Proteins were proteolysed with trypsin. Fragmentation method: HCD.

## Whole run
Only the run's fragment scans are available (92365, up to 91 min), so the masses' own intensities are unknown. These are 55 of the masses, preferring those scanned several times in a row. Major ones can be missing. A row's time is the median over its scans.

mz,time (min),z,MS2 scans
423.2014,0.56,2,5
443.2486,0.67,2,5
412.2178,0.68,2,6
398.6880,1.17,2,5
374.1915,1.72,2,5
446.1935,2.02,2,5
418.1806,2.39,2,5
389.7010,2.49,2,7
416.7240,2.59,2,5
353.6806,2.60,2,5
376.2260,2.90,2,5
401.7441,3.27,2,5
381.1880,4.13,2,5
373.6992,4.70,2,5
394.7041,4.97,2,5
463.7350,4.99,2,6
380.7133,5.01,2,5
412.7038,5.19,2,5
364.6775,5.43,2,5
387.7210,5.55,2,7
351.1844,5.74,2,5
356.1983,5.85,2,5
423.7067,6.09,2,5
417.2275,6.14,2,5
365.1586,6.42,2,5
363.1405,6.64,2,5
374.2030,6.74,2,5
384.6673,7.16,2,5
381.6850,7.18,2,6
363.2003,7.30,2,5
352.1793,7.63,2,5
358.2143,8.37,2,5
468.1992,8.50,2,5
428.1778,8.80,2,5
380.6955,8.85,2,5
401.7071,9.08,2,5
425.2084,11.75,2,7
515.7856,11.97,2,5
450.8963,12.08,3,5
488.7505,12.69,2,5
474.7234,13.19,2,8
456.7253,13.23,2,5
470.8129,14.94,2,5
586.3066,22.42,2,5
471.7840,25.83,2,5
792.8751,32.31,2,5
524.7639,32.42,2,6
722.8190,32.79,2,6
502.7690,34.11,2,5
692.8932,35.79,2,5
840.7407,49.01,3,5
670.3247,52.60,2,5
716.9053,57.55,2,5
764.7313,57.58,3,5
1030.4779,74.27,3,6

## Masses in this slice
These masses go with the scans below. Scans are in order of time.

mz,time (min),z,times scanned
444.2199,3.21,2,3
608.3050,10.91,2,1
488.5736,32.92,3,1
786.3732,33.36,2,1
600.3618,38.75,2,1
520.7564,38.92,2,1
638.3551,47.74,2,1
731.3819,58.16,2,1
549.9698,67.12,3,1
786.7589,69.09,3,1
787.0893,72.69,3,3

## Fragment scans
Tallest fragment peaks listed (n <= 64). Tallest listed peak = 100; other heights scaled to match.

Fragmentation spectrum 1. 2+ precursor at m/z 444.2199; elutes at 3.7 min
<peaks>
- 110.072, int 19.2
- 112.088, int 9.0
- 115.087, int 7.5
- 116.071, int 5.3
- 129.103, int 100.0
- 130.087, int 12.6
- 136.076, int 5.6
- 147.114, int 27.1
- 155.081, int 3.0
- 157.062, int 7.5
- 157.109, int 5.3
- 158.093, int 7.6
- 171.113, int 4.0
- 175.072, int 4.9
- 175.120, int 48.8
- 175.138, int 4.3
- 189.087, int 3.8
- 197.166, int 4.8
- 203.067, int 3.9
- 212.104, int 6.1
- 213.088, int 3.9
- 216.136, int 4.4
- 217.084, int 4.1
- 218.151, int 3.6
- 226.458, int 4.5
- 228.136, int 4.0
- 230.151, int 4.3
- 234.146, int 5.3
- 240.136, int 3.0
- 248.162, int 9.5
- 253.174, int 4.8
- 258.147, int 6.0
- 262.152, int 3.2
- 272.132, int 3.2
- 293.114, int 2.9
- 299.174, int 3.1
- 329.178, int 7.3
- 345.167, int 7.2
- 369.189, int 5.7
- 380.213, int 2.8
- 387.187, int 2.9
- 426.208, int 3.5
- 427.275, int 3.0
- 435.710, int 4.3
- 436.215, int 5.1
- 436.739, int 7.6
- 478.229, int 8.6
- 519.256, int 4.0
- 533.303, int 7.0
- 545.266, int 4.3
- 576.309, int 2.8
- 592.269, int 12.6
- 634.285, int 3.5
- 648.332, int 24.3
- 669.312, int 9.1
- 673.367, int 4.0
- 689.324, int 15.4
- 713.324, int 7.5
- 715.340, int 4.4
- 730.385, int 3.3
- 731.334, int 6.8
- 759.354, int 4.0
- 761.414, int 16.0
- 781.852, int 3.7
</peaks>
Peptide call: unknown

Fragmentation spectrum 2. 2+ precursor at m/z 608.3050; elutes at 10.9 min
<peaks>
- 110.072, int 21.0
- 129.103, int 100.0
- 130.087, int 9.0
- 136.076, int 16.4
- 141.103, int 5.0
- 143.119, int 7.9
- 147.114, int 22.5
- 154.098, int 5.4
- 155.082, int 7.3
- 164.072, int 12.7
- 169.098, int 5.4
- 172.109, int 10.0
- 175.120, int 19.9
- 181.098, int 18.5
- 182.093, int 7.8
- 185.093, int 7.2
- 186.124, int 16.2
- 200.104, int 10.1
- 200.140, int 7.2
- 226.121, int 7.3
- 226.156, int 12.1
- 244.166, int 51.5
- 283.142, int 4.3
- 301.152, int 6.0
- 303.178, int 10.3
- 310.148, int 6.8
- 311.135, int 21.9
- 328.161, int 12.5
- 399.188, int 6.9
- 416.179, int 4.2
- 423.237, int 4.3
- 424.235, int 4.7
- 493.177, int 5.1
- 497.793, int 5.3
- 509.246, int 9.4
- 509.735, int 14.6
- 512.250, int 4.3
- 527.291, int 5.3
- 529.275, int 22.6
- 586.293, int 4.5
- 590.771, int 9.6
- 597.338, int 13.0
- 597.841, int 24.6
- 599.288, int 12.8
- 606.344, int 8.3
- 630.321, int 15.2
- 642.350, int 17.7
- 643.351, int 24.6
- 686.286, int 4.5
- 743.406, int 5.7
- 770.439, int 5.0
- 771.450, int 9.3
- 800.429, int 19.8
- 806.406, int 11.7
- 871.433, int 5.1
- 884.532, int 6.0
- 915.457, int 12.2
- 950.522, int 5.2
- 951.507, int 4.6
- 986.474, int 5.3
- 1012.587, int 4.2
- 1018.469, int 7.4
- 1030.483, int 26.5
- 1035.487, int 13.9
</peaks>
Peptide call: GKDDGLTPEQR, fairly high
Identified fragments: 169.10 (b2-NH3) | 175.12 (y1) | 186.12 (b2) | 283.14 (b3-H2O) | 301.15 (b3) | 303.18 (y2) | 416.18 (b4) | 512.25 (y4-NH3) | 529.28 (y4) | 630.32 (y5) | 743.41 (y6) | 800.43 (y7) | 915.46 (y8) | 1030.48 (y9)

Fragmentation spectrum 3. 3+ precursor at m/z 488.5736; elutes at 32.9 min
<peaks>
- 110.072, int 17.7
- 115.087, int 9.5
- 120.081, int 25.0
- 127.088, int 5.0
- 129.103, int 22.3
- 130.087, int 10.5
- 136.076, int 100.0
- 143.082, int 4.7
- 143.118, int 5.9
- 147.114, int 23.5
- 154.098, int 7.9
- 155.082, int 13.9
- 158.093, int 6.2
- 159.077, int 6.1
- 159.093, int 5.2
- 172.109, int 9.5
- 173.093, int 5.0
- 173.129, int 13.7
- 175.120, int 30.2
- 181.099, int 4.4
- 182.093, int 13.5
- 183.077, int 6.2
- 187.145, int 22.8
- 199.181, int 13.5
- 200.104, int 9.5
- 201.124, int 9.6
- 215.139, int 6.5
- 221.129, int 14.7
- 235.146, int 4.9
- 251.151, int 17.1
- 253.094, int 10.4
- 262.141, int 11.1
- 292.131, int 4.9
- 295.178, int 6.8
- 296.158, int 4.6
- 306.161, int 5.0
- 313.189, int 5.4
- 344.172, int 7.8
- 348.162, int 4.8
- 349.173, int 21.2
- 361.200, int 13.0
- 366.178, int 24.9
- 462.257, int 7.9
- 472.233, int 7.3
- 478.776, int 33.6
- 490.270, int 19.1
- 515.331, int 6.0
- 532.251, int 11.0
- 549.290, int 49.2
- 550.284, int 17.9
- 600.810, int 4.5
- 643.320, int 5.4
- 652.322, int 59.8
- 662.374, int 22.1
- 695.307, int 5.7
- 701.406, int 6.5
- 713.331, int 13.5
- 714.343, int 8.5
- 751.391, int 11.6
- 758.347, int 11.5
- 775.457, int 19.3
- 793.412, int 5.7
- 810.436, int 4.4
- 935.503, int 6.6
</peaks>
Peptide call: IHDPSYVYQWR, fairly high
Identified fragments: 110.07 (imm H) | 136.08 (imm Y) | 158.09 (y1-NH3) | 159.09 (imm W) | 175.12 (y1) | 251.15 (b2) | 344.17 (y2-NH3) | 361.20 (y2) | 366.18 (b3) | 472.23 (y3-NH3) | 532.25 (b5-H2O) | 652.32 (y4) | 713.33 (b6) | 751.39 (y5)
Probable second peptide in the scan: QALISLSDK/2 at m/z 487.78, with 147.11 (y1) | 200.10 (b2) | 262.14 (y2) | 313.19 (b3) | 349.17 (y3) | 462.26 (y4) | 549.29 (y5) | 662.37 (y6) | 775.46 (y7)

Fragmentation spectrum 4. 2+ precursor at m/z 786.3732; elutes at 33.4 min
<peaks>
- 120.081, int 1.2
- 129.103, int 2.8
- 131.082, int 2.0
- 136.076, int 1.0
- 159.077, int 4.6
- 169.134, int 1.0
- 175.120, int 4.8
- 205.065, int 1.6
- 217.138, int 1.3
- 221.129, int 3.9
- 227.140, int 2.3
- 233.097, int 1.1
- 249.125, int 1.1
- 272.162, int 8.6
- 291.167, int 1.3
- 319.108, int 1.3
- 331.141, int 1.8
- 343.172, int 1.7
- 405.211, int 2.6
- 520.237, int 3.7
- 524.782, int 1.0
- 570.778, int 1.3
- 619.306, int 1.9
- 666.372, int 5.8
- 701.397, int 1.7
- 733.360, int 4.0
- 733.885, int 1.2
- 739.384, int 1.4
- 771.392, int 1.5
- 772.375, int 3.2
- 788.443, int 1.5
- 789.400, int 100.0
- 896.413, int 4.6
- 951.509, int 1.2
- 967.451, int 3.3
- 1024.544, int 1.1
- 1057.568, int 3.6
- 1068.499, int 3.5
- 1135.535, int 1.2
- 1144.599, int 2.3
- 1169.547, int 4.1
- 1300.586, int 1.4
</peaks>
Peptide call: SALMTTAYNVDNSGK, high
Identified fragments: 129.10 (y1-H2O) | 131.08 (a2) | 136.08 (imm Y) | 159.08 (b2) | 272.16 (b3) | 291.17 (y3) | 405.21 (y4) | 520.24 (y5) | 619.31 (y6) | 896.41 (y8) | 967.45 (y9) | 1068.50 (y10) | 1169.55 (y11) | 1300.59 (y12)

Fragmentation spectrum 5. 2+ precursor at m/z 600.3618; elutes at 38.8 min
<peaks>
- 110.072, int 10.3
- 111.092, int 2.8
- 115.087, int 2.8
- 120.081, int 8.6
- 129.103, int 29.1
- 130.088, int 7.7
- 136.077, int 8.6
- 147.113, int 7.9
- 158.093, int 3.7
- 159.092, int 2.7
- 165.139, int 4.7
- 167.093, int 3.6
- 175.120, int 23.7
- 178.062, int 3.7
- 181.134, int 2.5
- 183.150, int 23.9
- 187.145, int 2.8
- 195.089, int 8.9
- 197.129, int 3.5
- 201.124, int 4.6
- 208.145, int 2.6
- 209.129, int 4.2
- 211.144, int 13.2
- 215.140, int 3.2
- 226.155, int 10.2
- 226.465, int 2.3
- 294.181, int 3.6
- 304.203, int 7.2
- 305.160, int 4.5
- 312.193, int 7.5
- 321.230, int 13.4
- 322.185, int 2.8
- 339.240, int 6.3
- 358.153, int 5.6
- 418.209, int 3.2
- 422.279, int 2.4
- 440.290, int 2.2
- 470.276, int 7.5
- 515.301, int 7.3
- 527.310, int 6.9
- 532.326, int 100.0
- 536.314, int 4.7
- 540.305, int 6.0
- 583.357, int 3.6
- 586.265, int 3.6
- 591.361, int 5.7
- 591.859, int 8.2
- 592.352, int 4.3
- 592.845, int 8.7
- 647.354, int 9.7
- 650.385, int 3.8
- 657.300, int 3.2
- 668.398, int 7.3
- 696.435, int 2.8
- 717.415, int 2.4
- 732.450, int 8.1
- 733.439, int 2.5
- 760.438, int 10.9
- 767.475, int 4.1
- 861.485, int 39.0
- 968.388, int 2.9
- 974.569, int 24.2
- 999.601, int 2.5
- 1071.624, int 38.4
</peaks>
Peptide call: KPLTIDPIFR, high
Identified fragments: 120.08 (imm F) | 158.09 (y1-NH3) | 175.12 (y1) | 183.15 (int. PL-CO) | 187.15 (int. LT-CO) | 197.13 (int. LT-H2O) | 208.15 (b2-H2O) | 209.13 (b2-NH3) | 211.14 (int. PL) | 215.14 (int. LT) | 226.16 (b2) | 294.18 (int. PLT-H2O) | 305.16 (y2-NH3) | 312.19 (int. PLT) | 321.23 (b3-H2O) | 322.19 (y2) | 339.24 (b3) | 422.28 (b4-H2O) | 440.29 (b4) | 515.30 (y4-NH3) | 527.31 (y9-H2O++) | 532.33 (y4) | 536.31 (y9++) | 540.31 (int. PLTID) | 591.36 (precursor-H2O++) | 591.86 (precursor-H2O++ M+1) | 647.35 (y5) | 650.39 (b6-H2O) | 668.40 (b6) | 760.44 (y6) | 861.49 (y7) | 974.57 (y8) | 1071.62 (y9)

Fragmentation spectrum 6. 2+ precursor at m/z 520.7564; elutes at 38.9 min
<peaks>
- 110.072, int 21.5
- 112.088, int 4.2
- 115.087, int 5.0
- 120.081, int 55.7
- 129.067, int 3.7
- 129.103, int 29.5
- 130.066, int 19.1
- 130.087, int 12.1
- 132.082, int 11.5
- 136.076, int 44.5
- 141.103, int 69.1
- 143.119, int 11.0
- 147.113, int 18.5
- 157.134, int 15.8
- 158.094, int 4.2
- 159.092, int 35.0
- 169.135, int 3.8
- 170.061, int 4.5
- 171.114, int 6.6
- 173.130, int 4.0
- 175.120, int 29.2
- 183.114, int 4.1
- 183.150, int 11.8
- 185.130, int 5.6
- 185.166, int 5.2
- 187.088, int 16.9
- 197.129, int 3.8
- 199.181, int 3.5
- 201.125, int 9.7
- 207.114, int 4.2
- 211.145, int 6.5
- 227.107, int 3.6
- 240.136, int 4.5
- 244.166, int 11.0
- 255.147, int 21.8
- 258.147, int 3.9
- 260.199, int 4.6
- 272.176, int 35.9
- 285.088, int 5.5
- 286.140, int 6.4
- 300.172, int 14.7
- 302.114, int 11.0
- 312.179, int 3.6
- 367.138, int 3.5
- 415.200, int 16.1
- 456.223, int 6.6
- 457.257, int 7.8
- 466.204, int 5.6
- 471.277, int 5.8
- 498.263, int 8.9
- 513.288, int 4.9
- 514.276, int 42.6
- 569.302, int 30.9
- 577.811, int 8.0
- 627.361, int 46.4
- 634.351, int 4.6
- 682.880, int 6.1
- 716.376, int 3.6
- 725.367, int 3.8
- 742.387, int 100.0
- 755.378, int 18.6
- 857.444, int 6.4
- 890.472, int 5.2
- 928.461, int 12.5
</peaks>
Peptide call: DGIWAWHR, high
Identified fragments: 110.07 (imm H) | 112.09 (imm R-NH3) | 158.09 (y1-NH3) | 159.09 (imm W) | 175.12 (y1) | 258.15 (a3) | 286.14 (b3) | 312.18 (y2) | 498.26 (y3) | 569.30 (y4) | 755.38 (y5)

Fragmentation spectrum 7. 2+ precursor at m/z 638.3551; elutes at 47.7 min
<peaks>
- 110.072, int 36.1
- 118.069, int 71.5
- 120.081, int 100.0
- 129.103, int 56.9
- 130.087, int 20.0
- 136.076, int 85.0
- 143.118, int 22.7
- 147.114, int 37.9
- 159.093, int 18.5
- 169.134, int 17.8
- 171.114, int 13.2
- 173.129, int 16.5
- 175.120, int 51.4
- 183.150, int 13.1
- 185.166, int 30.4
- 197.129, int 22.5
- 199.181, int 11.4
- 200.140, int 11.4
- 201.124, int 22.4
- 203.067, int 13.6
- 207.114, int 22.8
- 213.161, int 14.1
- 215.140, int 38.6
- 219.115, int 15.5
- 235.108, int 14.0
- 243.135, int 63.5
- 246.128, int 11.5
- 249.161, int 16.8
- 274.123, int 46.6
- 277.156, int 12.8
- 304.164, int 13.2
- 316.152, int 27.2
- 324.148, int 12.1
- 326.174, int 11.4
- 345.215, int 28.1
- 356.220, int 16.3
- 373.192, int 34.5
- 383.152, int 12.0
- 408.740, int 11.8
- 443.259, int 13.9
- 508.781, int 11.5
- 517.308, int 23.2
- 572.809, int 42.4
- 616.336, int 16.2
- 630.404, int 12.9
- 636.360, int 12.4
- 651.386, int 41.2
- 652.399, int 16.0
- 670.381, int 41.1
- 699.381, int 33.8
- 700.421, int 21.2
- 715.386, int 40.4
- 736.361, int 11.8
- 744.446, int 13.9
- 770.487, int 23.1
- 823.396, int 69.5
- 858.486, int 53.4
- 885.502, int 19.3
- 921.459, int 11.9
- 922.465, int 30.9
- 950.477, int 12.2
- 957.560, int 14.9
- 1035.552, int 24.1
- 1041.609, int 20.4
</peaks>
Peptide call: YAGDVAQLGIIR, very low; alternatively HPRSVNPRGQK, very low
More than one sequence is compatible with the scan.
Identified fragments under the best match: 136.08 (imm Y) | 175.12 (y1) | 207.11 (a2) | 235.11 (b2) | 274.12 (b3-H2O) | 770.49 (y7) | 1041.61 (y10)

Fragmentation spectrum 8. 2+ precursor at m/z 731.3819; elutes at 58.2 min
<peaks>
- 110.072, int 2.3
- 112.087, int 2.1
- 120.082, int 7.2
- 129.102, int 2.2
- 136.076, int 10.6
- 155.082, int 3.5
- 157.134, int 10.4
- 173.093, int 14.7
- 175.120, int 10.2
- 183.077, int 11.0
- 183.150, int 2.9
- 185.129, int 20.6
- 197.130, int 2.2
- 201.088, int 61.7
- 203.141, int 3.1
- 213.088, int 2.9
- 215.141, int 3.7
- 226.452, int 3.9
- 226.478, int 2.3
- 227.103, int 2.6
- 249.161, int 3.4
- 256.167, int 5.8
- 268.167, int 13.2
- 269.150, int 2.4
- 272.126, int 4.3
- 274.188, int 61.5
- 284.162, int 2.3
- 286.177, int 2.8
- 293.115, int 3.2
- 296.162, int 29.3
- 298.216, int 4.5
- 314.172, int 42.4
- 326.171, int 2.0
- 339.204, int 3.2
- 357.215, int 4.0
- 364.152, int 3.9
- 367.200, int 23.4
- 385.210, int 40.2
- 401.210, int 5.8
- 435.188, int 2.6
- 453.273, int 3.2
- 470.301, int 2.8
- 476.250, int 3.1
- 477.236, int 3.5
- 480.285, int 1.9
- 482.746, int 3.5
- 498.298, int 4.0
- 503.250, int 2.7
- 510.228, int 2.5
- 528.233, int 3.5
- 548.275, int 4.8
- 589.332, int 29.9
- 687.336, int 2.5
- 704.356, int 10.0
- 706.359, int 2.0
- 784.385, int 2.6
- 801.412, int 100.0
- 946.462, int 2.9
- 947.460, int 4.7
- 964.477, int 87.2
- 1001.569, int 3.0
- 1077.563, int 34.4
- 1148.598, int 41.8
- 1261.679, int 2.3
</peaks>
Peptide call: EAIAIYPDLSDVR, high
Identified fragments: 112.09 (imm R-NH3) | 136.08 (imm Y) | 157.13 (int. AI-CO) | 173.09 (a2) | 175.12 (y1) | 183.08 (b2-H2O) | 185.13 (int. AI) | 201.09 (b2) | 213.09 (int. PD) | 256.17 (int. AIA) | 274.19 (y2) | 286.18 (a3) | 296.16 (b3-H2O) | 298.22 (int. IAI) | 314.17 (b3) | 326.17 (int. PDL) | 357.22 (a4) | 367.20 (b4-H2O) | 385.21 (b4) | 401.21 (y7++) | 470.30 (a5) | 476.25 (y4) | 480.29 (b5-H2O) | 482.75 (y8++) | 498.30 (b5) | 528.23 (int. PDLSD) | 589.33 (y5) | 687.34 (y6-NH3) | 704.36 (y6) | 784.39 (y7-NH3) | 801.41 (y7) | 946.46 (y8-H2O) | 947.46 (y8-NH3) | 964.48 (y8) | 1077.56 (y9) | 1148.60 (y10) | 1261.68 (y11)

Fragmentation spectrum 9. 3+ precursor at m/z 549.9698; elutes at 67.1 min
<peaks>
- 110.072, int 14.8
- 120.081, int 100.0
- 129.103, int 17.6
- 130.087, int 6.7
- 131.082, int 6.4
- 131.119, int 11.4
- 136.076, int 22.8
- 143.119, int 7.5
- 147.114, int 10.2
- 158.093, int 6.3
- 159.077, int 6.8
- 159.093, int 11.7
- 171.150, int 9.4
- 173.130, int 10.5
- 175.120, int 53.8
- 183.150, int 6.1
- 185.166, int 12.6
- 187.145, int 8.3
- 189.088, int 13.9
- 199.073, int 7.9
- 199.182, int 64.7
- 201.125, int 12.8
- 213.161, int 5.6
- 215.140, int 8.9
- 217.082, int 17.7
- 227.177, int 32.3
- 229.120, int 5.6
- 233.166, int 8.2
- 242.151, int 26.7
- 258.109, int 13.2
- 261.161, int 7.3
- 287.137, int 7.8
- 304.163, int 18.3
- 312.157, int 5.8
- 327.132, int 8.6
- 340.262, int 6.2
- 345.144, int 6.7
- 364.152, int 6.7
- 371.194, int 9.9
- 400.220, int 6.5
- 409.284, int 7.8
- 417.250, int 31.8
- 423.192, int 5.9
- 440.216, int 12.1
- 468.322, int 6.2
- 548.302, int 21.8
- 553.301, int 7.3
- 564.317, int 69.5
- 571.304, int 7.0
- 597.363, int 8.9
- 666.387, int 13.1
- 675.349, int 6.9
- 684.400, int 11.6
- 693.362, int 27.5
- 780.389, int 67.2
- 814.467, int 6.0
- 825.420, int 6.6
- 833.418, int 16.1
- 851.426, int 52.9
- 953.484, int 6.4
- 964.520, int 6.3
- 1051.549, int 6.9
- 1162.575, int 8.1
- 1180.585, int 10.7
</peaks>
Peptide call: LILQESIASEFLER, high
Identified fragments: 120.08 (imm F) | 131.08 (int. AS-CO) | 158.09 (y1-NH3) | 159.08 (int. AS) | 173.13 (int. SI-CO) | 175.12 (y1) | 189.09 (int. ES-CO) | 199.07 (int. ES-H2O) | 199.18 (a2) | 201.13 (int. SI) | 217.08 (int. ES) | 227.18 (b2) | 233.17 (int. FL-CO) | 242.15 (int. LQ) | 258.11 (int. QE) | 261.16 (int. FL) | 287.14 (y2-NH3) | 304.16 (y2) | 327.13 (int. QES-H2O) | 340.26 (b3) | 345.14 (int. QES) | 364.15 (int. SEF) | 371.19 (int. LQE) | 400.22 (y3-NH3) | 417.25 (y3) | 468.32 (b4) | 564.32 (y4) | 597.36 (b5) | 666.39 (b6-H2O) | 675.35 (y5-H2O) | 684.40 (b6) | 693.36 (y5) | 780.39 (y6) | 833.42 (y7-H2O) | 851.43 (y7) | 964.52 (y8) | 1051.55 (y9) | 1162.58 (y10-H2O) | 1180.59 (y10)

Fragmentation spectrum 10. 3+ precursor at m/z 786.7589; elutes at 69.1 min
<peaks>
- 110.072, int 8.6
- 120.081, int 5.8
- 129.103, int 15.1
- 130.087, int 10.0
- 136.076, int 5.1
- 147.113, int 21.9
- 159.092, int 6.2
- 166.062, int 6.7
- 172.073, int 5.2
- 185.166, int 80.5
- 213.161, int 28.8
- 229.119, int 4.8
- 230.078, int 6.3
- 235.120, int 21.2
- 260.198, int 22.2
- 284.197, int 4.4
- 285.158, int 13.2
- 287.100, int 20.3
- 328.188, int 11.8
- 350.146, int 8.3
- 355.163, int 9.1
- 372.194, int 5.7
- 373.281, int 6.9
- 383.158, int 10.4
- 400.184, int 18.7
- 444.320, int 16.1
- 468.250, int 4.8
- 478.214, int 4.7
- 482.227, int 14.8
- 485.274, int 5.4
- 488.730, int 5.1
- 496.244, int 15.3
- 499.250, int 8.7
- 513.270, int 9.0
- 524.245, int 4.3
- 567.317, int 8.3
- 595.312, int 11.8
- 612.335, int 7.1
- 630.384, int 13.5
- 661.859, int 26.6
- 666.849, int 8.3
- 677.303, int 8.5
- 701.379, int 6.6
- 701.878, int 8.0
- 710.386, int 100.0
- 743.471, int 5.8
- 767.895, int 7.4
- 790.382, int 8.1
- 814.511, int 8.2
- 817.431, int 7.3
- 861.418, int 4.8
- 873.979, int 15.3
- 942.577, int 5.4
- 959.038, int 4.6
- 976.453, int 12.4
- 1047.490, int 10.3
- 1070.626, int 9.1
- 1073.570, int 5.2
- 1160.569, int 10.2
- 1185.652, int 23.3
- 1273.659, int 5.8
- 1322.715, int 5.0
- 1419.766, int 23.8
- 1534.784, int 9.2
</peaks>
Peptide call: VLDNGLLVDPHDQQAIADALLK, high
Identified fragments: 110.07 (imm H) | 129.10 (y1-H2O) | 130.09 (y1-NH3) | 147.11 (y1) | 172.07 (int. NG) | 185.17 (a2) | 213.16 (b2) | 229.12 (int. LD) | 230.08 (int. DN) | 235.12 (int. PH) | 260.20 (y2) | 284.20 (int. GLL) | 285.16 (int. NGL) | 287.10 (int. DNG) | 328.19 (b3) | 350.15 (int. DPH) | 373.28 (y3) | 400.18 (int. LDNG) | 444.32 (y4) | 482.23 (b5-NH3) | 499.25 (b5) | 595.31 (b6-NH3) | 612.34 (b6) | 630.38 (y6) | 661.86 (y12++) | 677.30 (int. PHDQQA) | 701.38 (y13-H2O++) | 701.88 (y13-NH3++) | 710.39 (y13++) | 743.47 (y7) | 767.90 (y14++) | 814.51 (y8) | 817.43 (y15++) | 873.98 (y16++) | 942.58 (y9) | 959.04 (y18++) | 1070.63 (y10) | 1073.57 (y20++) | 1185.65 (y11) | 1322.72 (y12) | 1419.77 (y13) | 1534.78 (y14)

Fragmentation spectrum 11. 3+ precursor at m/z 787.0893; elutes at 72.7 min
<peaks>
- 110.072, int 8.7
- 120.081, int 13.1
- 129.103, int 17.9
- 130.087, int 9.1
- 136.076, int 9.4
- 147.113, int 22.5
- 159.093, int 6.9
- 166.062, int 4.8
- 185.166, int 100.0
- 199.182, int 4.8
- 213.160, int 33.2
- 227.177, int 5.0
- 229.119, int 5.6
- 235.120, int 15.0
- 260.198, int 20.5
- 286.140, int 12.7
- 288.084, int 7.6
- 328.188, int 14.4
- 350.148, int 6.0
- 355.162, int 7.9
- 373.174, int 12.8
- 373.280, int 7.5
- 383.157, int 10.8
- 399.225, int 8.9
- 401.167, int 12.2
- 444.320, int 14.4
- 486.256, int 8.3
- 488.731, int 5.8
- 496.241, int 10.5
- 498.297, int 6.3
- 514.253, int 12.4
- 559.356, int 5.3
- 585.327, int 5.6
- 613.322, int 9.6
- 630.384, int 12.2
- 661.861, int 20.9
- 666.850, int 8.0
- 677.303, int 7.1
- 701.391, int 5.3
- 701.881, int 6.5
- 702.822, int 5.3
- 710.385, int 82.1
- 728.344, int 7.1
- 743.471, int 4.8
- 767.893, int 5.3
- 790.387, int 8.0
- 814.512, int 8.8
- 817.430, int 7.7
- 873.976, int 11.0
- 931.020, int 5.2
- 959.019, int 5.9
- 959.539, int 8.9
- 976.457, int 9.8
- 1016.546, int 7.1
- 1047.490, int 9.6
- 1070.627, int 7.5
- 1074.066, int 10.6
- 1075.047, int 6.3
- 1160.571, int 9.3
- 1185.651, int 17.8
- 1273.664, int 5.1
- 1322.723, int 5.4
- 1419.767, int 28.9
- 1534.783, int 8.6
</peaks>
Relative to scan 10, the neutral mass is about 0.99 Da heavier. The peaks in common include that scan's y12++, y13, y13++, y14, y14++, y15++, y16++ and y18++. Moved by the same mass, divided by the ion's charge: scan 10's b6 to 613.32, y20++ to 1074.07.
Peptide call: VLDN[Deamidated]GLLVDPHDQQAIADALLK, fairly high
Identified fragments: 110.07 (imm H) | 129.10 (y1-H2O) | 130.09 (y1-NH3) | 147.11 (y1) | 185.17 (a2) | 199.18 (int. LL-CO) | 213.16 (b2) | 227.18 (int. LL) | 229.12 (int. LD) | 235.12 (int. PH) | 260.20 (y2) | 286.14 (int. N[Deamidated]GL) | 288.08 (int. DN[Deamidated]G) | 328.19 (b3) | 350.15 (int. DPH) | 373.28 (y3) | 399.23 (int. N[Deamidated]GLL) | 401.17 (int. LDN[Deamidated]G) | 444.32 (y4) | 585.33 (a6) | 613.32 (b6) | 630.38 (y6) | 661.86 (y12++) | 677.30 (int. PHDQQA) | 701.88 (y13-NH3++) | 710.39 (y13++) | 743.47 (y7) | 767.89 (y14++) | 814.51 (y8) | 817.43 (y15++) | 873.98 (y16++) | 959.02 (y18++) | 1016.55 (y19++) | 1070.63 (y10) | 1074.07 (y20++) | 1185.65 (y11) | 1322.72 (y12) | 1419.77 (y13) | 1534.78 (y14)

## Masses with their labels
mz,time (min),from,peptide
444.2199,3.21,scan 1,unknown
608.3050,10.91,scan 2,GKDDGLTPEQR
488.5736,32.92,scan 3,IHDPSYVYQWR
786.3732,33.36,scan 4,SALMTTAYNVDNSGK
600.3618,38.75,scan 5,KPLTIDPIFR
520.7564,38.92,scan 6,DGIWAWHR
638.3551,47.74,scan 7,YAGDVAQLGIIR (only a guess)
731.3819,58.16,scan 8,EAIAIYPDLSDVR
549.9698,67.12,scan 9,LILQESIASEFLER
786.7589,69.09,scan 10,VLDNGLLVDPHDQQAIADALLK
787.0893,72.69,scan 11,VLDN[Deamidated]GLLVDPHDQQAIADALLK